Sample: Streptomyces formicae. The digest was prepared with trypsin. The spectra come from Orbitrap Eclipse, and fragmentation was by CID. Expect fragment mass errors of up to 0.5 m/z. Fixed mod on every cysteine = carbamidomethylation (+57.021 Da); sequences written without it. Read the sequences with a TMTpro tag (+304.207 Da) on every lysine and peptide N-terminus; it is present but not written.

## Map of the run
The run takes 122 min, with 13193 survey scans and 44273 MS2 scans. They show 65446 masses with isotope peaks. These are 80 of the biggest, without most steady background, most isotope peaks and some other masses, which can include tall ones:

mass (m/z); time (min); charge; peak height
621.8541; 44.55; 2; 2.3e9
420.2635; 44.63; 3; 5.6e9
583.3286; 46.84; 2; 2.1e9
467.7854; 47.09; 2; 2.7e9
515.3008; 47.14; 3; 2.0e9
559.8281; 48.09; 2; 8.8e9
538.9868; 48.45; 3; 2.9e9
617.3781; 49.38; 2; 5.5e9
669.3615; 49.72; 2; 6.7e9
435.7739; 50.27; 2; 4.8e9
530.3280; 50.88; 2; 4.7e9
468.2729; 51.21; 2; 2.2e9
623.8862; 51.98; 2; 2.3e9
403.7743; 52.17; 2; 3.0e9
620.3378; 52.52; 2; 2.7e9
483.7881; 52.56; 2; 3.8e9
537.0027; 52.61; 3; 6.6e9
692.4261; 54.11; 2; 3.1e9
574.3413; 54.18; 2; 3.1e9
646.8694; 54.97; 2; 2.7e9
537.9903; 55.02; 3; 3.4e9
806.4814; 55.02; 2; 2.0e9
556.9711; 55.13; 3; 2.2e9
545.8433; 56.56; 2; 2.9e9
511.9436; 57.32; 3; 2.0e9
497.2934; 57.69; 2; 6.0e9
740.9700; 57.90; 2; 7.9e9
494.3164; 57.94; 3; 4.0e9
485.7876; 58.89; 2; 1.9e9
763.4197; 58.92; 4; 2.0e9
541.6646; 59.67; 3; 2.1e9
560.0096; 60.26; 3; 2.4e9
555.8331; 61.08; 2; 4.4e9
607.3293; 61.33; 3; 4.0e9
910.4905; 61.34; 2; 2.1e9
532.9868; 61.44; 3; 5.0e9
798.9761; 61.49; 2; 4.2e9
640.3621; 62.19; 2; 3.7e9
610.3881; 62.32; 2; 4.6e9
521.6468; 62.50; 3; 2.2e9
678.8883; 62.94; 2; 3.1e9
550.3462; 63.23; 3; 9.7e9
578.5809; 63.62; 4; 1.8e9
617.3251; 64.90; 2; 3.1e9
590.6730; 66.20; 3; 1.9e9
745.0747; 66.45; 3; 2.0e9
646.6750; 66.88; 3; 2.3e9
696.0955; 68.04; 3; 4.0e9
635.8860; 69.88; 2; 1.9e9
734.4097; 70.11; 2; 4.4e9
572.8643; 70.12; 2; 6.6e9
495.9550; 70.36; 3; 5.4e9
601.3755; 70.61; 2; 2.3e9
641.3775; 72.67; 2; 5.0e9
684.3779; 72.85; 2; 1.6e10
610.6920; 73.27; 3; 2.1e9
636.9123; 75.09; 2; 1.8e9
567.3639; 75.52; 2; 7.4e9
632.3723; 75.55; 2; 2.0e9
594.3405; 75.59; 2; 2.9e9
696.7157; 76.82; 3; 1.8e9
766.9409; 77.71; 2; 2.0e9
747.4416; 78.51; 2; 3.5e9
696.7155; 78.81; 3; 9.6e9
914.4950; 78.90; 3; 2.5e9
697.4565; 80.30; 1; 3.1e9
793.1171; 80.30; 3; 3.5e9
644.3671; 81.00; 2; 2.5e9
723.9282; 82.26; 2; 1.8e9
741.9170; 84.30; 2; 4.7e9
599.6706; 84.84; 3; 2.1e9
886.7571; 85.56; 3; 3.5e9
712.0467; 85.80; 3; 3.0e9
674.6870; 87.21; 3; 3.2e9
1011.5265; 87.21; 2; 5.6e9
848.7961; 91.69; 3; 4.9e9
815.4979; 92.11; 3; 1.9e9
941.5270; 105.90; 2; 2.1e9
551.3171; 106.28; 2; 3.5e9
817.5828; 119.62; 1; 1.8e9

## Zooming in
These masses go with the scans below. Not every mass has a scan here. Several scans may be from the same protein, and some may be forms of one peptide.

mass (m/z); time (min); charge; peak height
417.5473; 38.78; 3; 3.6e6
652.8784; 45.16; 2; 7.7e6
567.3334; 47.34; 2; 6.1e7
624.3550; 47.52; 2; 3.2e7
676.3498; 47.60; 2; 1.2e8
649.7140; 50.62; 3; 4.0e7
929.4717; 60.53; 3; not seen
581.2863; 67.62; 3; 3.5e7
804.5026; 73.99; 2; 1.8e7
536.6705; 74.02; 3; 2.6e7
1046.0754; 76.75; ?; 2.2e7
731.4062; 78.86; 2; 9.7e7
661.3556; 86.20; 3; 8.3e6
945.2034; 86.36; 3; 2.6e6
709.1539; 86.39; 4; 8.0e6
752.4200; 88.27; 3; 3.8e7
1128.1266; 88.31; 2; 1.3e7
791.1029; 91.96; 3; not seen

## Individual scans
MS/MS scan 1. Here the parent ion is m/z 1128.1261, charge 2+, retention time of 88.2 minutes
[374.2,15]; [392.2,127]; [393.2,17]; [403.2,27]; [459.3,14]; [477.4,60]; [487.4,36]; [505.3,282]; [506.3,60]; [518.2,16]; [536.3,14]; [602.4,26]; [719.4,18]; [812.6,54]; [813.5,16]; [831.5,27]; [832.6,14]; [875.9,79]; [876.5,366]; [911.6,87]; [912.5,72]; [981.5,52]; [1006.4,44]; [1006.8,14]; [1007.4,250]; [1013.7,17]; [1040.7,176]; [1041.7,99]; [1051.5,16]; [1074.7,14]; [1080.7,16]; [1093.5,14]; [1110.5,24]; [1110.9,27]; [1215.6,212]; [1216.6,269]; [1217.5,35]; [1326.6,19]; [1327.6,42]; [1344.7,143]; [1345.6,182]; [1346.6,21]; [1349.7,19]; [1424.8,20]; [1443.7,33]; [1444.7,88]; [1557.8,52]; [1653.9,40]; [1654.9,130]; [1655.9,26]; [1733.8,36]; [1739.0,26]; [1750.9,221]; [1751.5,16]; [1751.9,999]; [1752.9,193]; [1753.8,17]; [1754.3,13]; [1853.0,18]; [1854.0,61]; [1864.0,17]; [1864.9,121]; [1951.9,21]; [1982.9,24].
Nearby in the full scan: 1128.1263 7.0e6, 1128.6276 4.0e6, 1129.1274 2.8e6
Interpretation: SLPPLVEPASELTVDEVR, 0.99
Protein: Probable adenylyltransferase/sulfurtransferase MoeZ (KY5_5290, A0A291QFH4)
Fragment assignments: 403.2 y3, 831.5 y7, 1215.6 y11, 1344.7 y12, 1443.7 y13, 1653.9 y15, 1750.9 y16, 875.9 y16^2, 392.2 b1, 505.3 b2, 602.4 b3, 812.6 b5, 911.6 b6, 1040.7 b7, 1424.8 b11, 1853.0 b15, 1327.6 y12-NH3, 1733.8 y16-NH3, 487.4 b2-H2O, 477.4 a2, 393.2 b1 M+1, 506.3 b2 M+1, 832.6 y7 M+1, 1041.7 b7 M+1

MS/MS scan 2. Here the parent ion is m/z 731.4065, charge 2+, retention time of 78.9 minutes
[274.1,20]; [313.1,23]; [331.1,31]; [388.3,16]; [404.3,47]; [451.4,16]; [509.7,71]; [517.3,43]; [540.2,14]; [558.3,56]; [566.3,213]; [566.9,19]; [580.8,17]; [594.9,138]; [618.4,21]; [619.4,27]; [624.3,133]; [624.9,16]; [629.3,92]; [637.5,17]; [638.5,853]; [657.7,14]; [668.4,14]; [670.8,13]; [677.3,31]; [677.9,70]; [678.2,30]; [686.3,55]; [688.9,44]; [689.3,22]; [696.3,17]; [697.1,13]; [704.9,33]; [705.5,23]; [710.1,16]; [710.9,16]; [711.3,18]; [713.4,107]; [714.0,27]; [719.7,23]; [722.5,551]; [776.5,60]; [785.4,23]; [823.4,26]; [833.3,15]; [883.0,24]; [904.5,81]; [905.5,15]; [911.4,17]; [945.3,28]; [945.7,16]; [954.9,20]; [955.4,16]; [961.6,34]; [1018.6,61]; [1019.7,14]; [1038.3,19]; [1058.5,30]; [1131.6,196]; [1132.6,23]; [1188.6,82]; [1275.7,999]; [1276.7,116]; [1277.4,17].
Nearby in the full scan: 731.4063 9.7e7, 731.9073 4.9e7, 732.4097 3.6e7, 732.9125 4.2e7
Interpretation: VLCVGAGGLGSPA, 0.99
Protein: Probable adenylyltransferase/sulfurtransferase MoeZ (KY5_5290, A0A291QFH4)
Fragment assignments: 274.1 y3, 331.1 y4, 558.3 y7, 629.3 y8, 686.3 y9, 785.4 y10, 945.3 y11, 1058.5 y12, 404.3 b1, 517.3 b2, 677.3 b3, 776.5 b4, 904.5 b6, 961.6 b7, 1018.6 b8, 1131.6 b9, 1188.6 b10, 1275.7 b11, 313.1 y4-H2O, 722.5 parent-H2O^2, 905.5 b6 M+1, 1019.7 b8 M+1, 1132.6 b9 M+1, 1276.7 b11 M+1

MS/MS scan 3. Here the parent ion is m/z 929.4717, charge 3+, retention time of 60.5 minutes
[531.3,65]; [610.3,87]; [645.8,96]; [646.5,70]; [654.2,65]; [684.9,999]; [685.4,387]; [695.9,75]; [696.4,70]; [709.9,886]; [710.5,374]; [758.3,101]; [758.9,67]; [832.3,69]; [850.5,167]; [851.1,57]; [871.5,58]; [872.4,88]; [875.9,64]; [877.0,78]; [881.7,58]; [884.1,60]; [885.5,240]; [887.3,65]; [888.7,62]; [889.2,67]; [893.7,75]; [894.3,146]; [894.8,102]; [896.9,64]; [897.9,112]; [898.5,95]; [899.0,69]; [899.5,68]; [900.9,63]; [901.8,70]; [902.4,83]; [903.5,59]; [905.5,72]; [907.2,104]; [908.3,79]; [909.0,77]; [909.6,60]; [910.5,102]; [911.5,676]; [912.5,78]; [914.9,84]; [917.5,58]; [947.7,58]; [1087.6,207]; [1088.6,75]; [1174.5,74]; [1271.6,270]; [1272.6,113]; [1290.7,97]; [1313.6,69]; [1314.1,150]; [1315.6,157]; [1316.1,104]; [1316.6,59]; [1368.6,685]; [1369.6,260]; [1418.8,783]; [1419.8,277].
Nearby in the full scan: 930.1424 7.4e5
Interpretation: SRELGEGWAQPPSPSAATEASTPR, 0.99
Protein: CHAD domain-containing protein (KY5_3807, A0A291QBJ0)
Fragment assignments: 531.3 y5, 832.3 y8, 1087.6 y11, 1174.5 y12, 1271.6 y13, 1368.6 y14, 684.9 y14^2, 610.3 b8^2, 1290.7 b9, 645.8 b9^2, 1418.8 b10, 709.9 b10^2, 758.3 b11^2, 850.5 b13^2, 885.5 y9-H2O, 1088.6 y11 M+1, 1369.6 y14 M+1, 1419.8 b10 M+1

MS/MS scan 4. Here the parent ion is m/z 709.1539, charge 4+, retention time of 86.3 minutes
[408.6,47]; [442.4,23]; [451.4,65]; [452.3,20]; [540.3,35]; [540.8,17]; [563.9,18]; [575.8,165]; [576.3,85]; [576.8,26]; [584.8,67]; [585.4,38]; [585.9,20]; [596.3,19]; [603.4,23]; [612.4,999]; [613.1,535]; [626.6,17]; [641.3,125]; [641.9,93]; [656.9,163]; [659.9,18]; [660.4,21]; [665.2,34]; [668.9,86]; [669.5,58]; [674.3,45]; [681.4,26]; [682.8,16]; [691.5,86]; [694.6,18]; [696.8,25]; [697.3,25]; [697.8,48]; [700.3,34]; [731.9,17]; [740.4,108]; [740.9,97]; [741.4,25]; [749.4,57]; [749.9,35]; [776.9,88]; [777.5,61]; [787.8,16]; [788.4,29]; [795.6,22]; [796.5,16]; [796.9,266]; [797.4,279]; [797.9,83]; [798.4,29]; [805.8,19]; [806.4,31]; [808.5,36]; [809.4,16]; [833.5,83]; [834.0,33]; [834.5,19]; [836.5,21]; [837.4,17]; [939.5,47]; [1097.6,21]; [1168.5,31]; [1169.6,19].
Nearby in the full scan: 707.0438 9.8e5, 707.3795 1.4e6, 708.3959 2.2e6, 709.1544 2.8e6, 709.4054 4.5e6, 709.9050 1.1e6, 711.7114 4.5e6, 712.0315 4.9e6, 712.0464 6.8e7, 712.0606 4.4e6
Interpretation: NEFLMGTALESLPQDKK, 0.99
Protein: Probable adenylyltransferase/sulfurtransferase MoeZ (KY5_5290, A0A291QFH4)
Fragment assignments: 451.4 y1, 612.4 y5^2, 668.9 y6^2, 776.9 y8^2, 833.5 y9^2, 808.5 b4, 939.5 b5, 1097.6 b7, 1168.5 b8, 584.8 b8^2, 641.3 b9^2, 749.4 b11^2, 575.8 b8-H2O^2, 740.4 b11-H2O^2, 796.9 b12-H2O^2, 452.3 y1 M+1, 809.4 b4 M+1, 1169.6 b8 M+1

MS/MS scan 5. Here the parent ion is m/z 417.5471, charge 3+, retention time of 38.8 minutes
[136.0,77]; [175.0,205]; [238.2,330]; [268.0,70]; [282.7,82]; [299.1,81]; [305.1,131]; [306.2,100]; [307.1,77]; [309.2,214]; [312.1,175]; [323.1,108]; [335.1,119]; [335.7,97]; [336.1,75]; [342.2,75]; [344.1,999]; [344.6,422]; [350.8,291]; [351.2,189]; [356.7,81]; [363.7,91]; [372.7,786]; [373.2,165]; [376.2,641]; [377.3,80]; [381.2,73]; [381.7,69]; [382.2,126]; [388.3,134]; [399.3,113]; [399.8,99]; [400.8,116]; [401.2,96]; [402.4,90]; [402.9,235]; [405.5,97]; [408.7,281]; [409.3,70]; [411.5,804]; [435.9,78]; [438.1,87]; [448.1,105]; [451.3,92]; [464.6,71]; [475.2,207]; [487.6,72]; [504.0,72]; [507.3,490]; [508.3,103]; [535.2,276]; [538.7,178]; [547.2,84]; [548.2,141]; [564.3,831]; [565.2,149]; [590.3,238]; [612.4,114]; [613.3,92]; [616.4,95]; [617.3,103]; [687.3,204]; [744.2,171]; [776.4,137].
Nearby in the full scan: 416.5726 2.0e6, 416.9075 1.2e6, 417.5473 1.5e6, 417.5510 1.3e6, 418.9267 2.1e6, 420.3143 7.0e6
Interpretation: AMGPDYHR, 0.99
Protein: Peptidyl-tRNA hydrolase (pth, A0A291QA45)
Fragment assignments: 175.0 y1, 312.1 y2, 475.2 y3, 238.2 y3^2, 590.3 y4, 687.3 y5, 344.1 y5^2, 744.2 y6, 372.7 y6^2, 438.1 y7^2, 376.2 b1, 507.3 b2, 564.3 b3, 776.4 b5, 538.7 b7^2, 411.5 parent-H2O^3, 136.0 immonium Y, 377.3 b1 M+1, 508.3 b2 M+1, 565.2 b3 M+1

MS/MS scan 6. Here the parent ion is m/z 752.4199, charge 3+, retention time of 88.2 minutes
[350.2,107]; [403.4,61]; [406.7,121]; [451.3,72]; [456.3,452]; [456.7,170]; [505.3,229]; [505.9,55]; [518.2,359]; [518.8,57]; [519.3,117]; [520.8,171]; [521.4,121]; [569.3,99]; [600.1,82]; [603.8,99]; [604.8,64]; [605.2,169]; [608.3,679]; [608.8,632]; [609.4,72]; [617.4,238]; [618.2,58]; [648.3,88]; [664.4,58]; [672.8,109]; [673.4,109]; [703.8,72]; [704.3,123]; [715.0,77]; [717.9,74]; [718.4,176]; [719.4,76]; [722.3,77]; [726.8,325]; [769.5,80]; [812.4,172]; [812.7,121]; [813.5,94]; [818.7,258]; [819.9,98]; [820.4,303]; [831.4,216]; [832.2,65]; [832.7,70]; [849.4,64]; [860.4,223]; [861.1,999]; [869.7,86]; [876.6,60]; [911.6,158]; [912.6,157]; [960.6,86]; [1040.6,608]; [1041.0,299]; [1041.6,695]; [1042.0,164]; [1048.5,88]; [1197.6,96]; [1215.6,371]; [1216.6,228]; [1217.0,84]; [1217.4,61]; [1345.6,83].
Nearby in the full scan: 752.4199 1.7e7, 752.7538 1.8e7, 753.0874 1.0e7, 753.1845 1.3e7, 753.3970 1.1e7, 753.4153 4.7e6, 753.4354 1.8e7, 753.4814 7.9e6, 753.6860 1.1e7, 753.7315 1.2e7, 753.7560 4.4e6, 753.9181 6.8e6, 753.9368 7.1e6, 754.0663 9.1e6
Same neutral mass as scan 1, in a different charge state and at about the same time. Shared peaks include scan 1's b2, b5, b6, b7, y3, y7 and y11.
Interpretation: SLPPLVEPASELTVDEVR, 0.99
Protein: Probable adenylyltransferase/sulfurtransferase MoeZ (KY5_5290, A0A291QFH4)
Fragment assignments: 403.4 y3, 518.2 y4, 617.4 y5, 718.4 y6, 831.4 y7, 960.6 y8, 1215.6 y11, 608.3 y11^2, 672.8 y12^2, 722.3 y13^2, 505.3 b2, 812.4 b5, 911.6 b6, 456.3 b6^2, 1040.6 b7, 605.2 b9^2, 648.3 b10^2, 769.5 b12^2, 820.4 b13^2, 869.7 b14^2, 1041.0 b17^2, 703.8 b11-H2O^2, 860.4 b14-H2O^2, 719.4 y6 M+1, 832.2 y7 M+1, 1216.6 y11 M+1

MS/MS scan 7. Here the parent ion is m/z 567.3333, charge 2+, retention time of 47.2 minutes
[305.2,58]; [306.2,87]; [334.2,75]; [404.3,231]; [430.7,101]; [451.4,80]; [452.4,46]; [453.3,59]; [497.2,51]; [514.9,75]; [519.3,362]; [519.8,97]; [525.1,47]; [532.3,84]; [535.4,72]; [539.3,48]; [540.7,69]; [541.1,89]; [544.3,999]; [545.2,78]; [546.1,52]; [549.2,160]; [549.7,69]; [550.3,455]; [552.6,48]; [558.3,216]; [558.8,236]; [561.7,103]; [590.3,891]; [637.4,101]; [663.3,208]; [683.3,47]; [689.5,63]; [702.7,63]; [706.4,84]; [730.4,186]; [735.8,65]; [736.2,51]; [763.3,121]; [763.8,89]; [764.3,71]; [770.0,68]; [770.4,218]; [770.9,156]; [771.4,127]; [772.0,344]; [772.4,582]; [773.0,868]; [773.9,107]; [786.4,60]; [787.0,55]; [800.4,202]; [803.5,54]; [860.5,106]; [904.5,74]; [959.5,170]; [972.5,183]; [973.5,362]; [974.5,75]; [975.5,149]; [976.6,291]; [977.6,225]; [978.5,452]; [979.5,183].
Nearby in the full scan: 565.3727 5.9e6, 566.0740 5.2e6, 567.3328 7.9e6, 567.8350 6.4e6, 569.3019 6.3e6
Interpretation: VADVNGVR, 0.98
Protein: Putative secreted protein (KY5_0172, A0A291Q0G6)
Fragment assignments: 544.3 y5, 730.4 y7, 404.3 b1, 590.3 b3, 689.5 b4, 803.5 b5, 860.5 b6, 959.5 b7, 786.4 b5-NH3, 558.3 parent-H2O^2, 545.2 y5 M+1

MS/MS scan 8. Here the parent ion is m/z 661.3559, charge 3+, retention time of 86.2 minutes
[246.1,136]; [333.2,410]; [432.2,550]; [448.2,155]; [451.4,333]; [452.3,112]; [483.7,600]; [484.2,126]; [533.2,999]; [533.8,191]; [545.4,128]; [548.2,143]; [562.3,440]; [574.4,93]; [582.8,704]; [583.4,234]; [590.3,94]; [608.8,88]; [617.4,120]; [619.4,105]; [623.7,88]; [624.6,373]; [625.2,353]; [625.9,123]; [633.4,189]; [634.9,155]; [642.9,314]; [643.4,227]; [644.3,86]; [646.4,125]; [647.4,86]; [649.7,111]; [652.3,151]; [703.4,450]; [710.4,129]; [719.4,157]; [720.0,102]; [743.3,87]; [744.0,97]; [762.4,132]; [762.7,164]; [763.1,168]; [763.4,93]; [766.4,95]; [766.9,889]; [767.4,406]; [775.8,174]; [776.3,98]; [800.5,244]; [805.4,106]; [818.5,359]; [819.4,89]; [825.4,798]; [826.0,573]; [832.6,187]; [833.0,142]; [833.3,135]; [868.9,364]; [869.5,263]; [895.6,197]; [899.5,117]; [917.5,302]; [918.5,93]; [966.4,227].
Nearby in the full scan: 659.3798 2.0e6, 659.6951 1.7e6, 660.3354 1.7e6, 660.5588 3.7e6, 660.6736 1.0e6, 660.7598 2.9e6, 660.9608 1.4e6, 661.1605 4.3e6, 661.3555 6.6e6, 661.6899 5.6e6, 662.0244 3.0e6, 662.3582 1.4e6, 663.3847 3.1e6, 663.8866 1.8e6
Interpretation: FQDAEAVVDGTLVSAR, 0.99
Protein: ThiJ/PfpI family protein (KY5_3164, A0A291Q977)
Fragment assignments: 246.1 y2, 333.2 y3, 432.2 y4, 545.4 y5, 646.4 y6, 703.4 y7, 818.5 y8, 917.5 y9, 608.8 y12^2, 766.4 b4, 966.4 b6, 582.8 b8^2, 719.4 b11^2, 775.8 b12^2, 825.4 b13^2, 868.9 b14^2, 562.3 b2-H2O, 766.9 b12-H2O^2, 895.6 b15-H2O^2 or b5, 819.4 y8 M+1, 918.5 y9 M+1

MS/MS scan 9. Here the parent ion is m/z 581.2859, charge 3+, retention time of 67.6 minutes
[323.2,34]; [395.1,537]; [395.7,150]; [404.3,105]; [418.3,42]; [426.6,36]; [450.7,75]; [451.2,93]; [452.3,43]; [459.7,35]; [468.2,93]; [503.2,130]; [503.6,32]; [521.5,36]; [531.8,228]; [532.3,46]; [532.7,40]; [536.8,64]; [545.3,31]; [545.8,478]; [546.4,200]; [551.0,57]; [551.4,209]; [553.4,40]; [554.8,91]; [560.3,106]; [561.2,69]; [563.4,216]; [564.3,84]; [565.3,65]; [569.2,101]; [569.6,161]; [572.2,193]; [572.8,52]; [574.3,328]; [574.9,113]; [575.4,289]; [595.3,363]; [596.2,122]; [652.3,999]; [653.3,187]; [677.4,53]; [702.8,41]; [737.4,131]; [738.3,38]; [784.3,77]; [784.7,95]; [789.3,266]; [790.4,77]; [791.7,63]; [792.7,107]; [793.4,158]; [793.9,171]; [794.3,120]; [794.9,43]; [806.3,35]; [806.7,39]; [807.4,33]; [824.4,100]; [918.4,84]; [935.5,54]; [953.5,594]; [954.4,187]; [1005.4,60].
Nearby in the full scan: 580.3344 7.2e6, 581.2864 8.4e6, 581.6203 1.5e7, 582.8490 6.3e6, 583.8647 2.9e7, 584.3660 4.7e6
Interpretation: VFWSEHGPCYR, 0.99
Protein: Probable adenylyltransferase/sulfurtransferase MoeZ (KY5_5290, A0A291QFH4)
Fragment assignments: 595.3 y4, 652.3 y5, 789.3 y6, 395.1 y6^2, 918.4 y7, 459.7 y7^2, 1005.4 y8, 503.2 y8^2, 404.3 b1, 551.4 b2, 737.4 b3, 824.4 b4, 953.5 b5, 545.8 b6^2, 574.3 b7^2, 702.8 b9^2, 935.5 b5-H2O, 468.2 b5-H2O^2, 653.3 y5 M+1, 738.3 b3 M+1, 790.4 y6 M+1, 954.4 b5 M+1

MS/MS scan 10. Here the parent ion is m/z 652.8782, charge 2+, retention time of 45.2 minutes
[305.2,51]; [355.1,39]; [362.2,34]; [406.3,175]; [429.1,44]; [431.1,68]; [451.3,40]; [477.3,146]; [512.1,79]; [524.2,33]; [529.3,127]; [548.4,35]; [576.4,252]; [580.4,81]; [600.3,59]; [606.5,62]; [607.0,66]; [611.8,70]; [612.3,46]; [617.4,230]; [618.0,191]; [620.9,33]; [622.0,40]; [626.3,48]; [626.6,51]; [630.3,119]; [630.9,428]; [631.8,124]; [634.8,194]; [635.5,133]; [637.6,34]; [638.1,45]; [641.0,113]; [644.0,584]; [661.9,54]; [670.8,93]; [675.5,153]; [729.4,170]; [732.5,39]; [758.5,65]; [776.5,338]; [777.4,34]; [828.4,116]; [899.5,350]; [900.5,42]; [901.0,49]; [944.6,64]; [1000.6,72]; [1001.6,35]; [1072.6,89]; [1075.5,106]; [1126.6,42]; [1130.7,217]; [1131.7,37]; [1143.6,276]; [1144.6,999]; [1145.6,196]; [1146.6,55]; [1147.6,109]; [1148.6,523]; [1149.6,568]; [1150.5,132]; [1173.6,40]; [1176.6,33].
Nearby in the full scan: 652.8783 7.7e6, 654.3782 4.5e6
Interpretation: TAVVTPAGER, 0.99
Protein: Putative non-ribosomal peptide synthetase (KY5_0489c, A0A291Q1X0)
Fragment assignments: 529.3 y5, 630.3 y6, 729.4 y7, 828.4 y8, 899.5 y9, 406.3 b1, 477.3 b2, 576.4 b3, 675.5 b4, 776.5 b5, 944.6 b7, 1001.6 b8, 1130.7 b9, 612.3 y6-H2O, 758.5 b5-H2O, 548.4 a3, 644.0 parent-H2O^2, 777.4 b5 M+1, 900.5 y9 M+1, 1131.7 b9 M+1

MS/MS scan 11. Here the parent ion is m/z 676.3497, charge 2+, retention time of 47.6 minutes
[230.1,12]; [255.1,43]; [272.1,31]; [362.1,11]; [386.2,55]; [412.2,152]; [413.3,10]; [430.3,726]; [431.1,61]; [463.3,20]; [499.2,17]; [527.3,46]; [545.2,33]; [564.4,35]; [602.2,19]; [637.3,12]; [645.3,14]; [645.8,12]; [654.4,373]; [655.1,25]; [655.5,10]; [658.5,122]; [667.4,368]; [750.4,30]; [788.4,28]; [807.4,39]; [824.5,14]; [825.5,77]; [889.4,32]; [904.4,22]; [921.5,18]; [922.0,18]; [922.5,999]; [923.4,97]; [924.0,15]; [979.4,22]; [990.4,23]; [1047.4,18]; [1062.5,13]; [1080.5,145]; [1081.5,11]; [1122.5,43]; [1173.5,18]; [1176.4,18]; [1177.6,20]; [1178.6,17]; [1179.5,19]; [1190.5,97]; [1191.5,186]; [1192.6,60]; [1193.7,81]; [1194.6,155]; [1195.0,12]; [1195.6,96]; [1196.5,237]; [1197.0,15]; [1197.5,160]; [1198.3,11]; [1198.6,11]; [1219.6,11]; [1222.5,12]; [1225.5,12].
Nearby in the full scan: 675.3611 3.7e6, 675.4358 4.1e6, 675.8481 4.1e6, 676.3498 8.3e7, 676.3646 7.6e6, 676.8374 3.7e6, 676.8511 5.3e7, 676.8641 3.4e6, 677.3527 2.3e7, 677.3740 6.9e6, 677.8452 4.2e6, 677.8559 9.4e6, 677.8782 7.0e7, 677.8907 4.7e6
Interpretation: GTTWGN(+0.98)GTPR, 0.99
Protein: Putative secreted protein (KY5_0172, A0A291Q0G6)
Fragment assignments: 272.1 y2, 430.3 y4, 545.2 y5, 788.4 y7, 889.4 y8, 990.4 y9, 564.4 b3, 750.4 b4, 807.4 b5, 922.5 b6, 979.4 b7, 1080.5 b8, 1177.6 b9, 255.1 y2-NH3, 412.2 y4-H2O, 527.3 y5-H2O, 904.4 b6-H2O, 667.4 parent-H2O^2, 413.3 y4-H2O M+1, 431.1 y4 M+1, 923.4 b6 M+1, 1081.5 b8 M+1, 1178.6 b9 M+1

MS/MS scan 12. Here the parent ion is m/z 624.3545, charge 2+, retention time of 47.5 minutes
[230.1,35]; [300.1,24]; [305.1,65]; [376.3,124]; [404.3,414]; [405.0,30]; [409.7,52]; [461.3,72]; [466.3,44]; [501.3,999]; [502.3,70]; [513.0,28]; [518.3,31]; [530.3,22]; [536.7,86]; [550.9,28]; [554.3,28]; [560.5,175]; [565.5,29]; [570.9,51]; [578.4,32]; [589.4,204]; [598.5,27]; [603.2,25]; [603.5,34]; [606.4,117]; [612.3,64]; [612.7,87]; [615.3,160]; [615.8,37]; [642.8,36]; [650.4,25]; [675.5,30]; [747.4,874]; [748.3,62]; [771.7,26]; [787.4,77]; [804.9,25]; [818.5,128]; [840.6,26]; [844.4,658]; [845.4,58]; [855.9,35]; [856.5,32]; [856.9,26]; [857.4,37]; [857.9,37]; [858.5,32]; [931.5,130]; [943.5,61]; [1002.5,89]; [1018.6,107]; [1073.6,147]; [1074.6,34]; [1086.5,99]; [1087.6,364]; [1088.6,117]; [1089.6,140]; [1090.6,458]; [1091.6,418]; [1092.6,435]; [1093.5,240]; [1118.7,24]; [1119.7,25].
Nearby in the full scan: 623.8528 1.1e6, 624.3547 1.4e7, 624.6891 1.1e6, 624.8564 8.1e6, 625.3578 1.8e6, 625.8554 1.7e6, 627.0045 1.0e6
Interpretation: VGGGGDALAAR, 0.99
Protein: Glutamate synthase [NADPH] large chain (KY5_2001c, A0A291Q5M9)
Fragment assignments: 501.3 y5, 787.4 y9, 844.4 y10, 404.3 b1, 461.3 b2, 518.3 b3, 747.4 b6, 818.5 b7, 931.5 b8, 1002.5 b9, 1073.6 b10, 376.3 a1, 615.3 parent-H2O^2, 502.3 y5 M+1, 748.3 b6 M+1, 845.4 y10 M+1, 1074.6 b10 M+1

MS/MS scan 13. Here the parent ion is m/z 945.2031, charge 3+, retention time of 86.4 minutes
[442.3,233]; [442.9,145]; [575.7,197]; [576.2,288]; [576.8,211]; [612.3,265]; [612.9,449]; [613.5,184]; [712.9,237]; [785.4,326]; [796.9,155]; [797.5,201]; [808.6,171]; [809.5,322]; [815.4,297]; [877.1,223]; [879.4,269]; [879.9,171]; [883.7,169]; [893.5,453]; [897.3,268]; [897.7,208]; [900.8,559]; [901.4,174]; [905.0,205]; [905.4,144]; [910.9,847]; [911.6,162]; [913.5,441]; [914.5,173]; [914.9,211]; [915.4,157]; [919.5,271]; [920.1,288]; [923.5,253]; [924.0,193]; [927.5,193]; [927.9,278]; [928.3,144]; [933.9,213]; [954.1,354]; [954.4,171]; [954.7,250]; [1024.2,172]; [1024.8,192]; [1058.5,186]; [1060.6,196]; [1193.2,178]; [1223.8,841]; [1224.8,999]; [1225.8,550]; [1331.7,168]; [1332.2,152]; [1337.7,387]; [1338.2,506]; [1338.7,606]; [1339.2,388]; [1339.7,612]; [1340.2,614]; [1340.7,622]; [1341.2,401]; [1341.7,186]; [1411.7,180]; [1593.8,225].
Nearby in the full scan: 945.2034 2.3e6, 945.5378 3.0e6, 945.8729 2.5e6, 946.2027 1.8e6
Interpretation: NEFLMGTALESLPQDKK, 0.90
Protein: Probable adenylyltransferase/sulfurtransferase MoeZ (KY5_5290, A0A291QFH4)
Fragment assignments: 883.7 y2, 442.3 y2^2, 1223.8 y5, 919.5 y11^2, 808.6 b4, 796.9 b12-H2O^2

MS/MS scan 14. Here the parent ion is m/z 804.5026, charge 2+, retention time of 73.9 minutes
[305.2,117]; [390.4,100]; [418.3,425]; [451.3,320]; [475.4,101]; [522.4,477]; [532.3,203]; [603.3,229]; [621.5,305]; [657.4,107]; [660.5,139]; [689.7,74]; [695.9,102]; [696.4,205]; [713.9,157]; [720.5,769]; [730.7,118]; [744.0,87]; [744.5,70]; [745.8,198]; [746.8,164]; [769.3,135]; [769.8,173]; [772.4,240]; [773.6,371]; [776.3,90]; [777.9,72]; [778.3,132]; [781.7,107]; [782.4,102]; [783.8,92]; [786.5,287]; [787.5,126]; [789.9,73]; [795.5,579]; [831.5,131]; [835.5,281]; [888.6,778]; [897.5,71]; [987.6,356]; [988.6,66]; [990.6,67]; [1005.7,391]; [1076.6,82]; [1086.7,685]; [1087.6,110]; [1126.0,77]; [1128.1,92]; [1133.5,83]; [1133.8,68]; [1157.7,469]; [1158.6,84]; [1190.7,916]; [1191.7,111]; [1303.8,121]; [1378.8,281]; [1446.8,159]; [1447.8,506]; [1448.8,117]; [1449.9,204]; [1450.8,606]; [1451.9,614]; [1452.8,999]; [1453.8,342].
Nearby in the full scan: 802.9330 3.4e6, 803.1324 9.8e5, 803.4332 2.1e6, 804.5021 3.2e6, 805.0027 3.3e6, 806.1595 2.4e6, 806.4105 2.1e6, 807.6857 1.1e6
Interpretation: IGGAGLDVVAK, 0.99
Protein: Glutamate synthase [NADPH] large chain (KY5_2001c, A0A291Q5M9)
Fragment assignments: 451.3 y1, 522.4 y2, 621.5 y3, 720.5 y4, 835.5 y5, 1005.7 y7, 1076.6 y8, 1133.8 y9, 1190.7 y10, 418.3 b1, 475.4 b2, 532.3 b3, 603.3 b4, 660.5 b5, 773.6 b6, 888.6 b7, 987.6 b8, 1086.7 b9, 1157.7 b10, 390.4 a1, 795.5 parent-H2O^2, 1087.6 b9 M+1, 1158.6 b10 M+1, 1191.7 y10 M+1

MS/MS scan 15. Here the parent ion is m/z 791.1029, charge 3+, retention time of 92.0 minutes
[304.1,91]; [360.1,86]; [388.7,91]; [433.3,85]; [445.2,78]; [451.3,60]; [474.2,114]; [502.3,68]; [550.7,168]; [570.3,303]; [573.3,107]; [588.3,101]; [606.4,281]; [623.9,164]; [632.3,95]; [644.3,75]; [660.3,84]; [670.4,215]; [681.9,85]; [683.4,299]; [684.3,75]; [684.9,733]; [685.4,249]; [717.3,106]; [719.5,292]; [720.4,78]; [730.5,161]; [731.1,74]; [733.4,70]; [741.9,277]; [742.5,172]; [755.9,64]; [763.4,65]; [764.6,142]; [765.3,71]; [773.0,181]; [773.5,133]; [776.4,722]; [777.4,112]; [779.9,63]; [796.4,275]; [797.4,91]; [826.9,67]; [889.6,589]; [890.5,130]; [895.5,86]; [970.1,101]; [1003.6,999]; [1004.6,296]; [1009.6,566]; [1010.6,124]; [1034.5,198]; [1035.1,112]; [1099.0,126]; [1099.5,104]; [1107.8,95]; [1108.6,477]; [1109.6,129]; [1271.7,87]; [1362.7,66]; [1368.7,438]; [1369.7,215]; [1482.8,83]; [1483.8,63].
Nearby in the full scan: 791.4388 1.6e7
Interpretation: DSVLGINPYVNVILHEER, 0.99
Protein: Probable adenylyltransferase/sulfurtransferase MoeZ (KY5_5290, A0A291QFH4)
Fragment assignments: 304.1 y2, 433.3 y3, 570.3 y4, 683.4 y5, 796.4 y6, 895.5 y7, 1009.6 y8, 1108.6 y9, 1271.7 y10, 1368.7 y11, 684.9 y11^2, 1482.8 y12, 741.9 y12^2, 826.9 y14^2, 606.4 b3, 719.5 b4, 776.4 b5, 889.6 b6, 445.2 b6^2, 1003.6 b7, 502.3 b7^2, 632.3 b9^2, 1362.7 b10, 681.9 b10^2, 970.1 b15^2, 1034.5 b16^2, 1099.0 b17^2, 588.3 b3-H2O, 684.3 y5 M+1, 720.4 b4 M+1, 777.4 b5 M+1, 797.4 y6 M+1, 890.5 b6 M+1, 1004.6 b7 M+1, 1010.6 y8 M+1, 1109.6 y9 M+1, 1369.7 y11 M+1, 1483.8 y12 M+1

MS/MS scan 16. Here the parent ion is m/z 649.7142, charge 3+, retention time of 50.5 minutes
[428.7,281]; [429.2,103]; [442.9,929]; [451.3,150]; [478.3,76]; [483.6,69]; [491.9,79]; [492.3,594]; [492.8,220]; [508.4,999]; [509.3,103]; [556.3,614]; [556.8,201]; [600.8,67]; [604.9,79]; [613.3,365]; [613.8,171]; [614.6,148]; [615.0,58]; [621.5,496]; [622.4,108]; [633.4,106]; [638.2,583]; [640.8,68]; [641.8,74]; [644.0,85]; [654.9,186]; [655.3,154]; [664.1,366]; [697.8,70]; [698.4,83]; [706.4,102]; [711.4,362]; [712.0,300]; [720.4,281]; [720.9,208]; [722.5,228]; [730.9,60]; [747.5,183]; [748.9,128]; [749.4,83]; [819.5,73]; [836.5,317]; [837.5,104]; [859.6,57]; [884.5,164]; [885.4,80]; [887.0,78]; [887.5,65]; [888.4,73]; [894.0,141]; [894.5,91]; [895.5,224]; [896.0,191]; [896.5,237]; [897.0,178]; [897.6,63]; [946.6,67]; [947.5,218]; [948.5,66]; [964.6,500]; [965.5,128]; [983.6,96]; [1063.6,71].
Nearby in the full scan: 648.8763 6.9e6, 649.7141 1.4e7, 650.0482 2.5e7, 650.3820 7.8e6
Interpretation: TVQNHVQNTLGK, 0.99
Protein: Putative two-component system response regulator (KY5_2103c, A0A291Q5W1)
Fragment assignments: 451.3 y1, 508.4 y2, 621.5 y3, 722.5 y4, 836.5 y5, 964.6 y6, 1063.6 y7, 600.8 y8^2, 633.4 b3, 747.5 b4, 884.5 b5, 442.9 b5^2, 983.6 b6, 492.3 b6^2, 556.3 b7^2, 613.3 b8^2, 664.1 b9^2, 720.4 b10^2, 748.9 b11^2, 819.5 y5-NH3, 946.6 y6-H2O, 654.9 b9-H2O^2, 711.4 b10-H2O^2, 644.0 parent-H2O^3, 509.3 y2 M+1, 622.4 y3 M+1, 837.5 y5 M+1, 885.4 b5 M+1, 965.5 y6 M+1

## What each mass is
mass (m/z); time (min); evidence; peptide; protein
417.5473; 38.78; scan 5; AMGPDYHR; pth
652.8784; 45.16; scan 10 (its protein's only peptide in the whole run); TAVVTPAGER; Putative non-ribosomal peptide synthetase (A0A291Q1X0) (rests on one peptide)
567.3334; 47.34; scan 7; VADVNGVR; Putative secreted protein (A0A291Q0G6)
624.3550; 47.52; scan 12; VGGGGDALAAR; Glutamate synthase [NADPH] large chain (A0A291Q5M9)
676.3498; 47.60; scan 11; GTTWGN(+0.98)GTPR; Putative secreted protein (A0A291Q0G6)
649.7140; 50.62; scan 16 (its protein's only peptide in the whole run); TVQNHVQNTLGK; Putative two-component system response regulator (A0A291Q5W1) (rests on one peptide)
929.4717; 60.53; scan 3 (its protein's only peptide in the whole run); SRELGEGWAQPPSPSAATEASTPR; CHAD domain-containing protein (A0A291QBJ0) (rests on one peptide)
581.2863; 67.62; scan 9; VFWSEHGPCYR; Probable adenylyltransferase/sulfurtransferase MoeZ (A0A291QFH4)
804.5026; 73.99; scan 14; IGGAGLDVVAK; Glutamate synthase [NADPH] large chain (A0A291Q5M9)
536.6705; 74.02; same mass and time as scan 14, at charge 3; IGGAGLDVVAK; Glutamate synthase [NADPH] large chain (A0A291Q5M9)
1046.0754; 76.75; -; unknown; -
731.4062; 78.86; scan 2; VLCVGAGGLGSPA; Probable adenylyltransferase/sulfurtransferase MoeZ (A0A291QFH4)
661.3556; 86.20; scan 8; FQDAEAVVDGTLVSAR; ThiJ/PfpI family protein (A0A291Q977)
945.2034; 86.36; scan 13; NEFLMGTALESLPQDKK; Probable adenylyltransferase/sulfurtransferase MoeZ (A0A291QFH4)
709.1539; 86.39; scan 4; NEFLMGTALESLPQDKK; Probable adenylyltransferase/sulfurtransferase MoeZ (A0A291QFH4)
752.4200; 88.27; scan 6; SLPPLVEPASELTVDEVR; Probable adenylyltransferase/sulfurtransferase MoeZ (A0A291QFH4)
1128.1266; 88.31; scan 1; SLPPLVEPASELTVDEVR; Probable adenylyltransferase/sulfurtransferase MoeZ (A0A291QFH4)
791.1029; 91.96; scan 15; DSVLGINPYVNVILHEER; Probable adenylyltransferase/sulfurtransferase MoeZ (A0A291QFH4)

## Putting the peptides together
- Scans 1, 2, 4, 6, 9, 13 and 15: 5 peptides of Probable adenylyltransferase/sulfurtransferase MoeZ (KY5_5290, A0A291QFH4). These scans cover residues 2-19, 43-55, 101-118, 172-182 and 329-345 of its 392 residues.
- Scans 7 and 11: 2 peptides of Putative secreted protein (KY5_0172, A0A291Q0G6). These scans cover residues 271-280 and 352-359 of its 587 residues.
- Scans 12 and 14: 2 peptides of Glutamate synthase [NADPH] large chain (KY5_2001c, A0A291Q5M9). These scans cover residues 596-606 and 768-778 of its 1523 residues.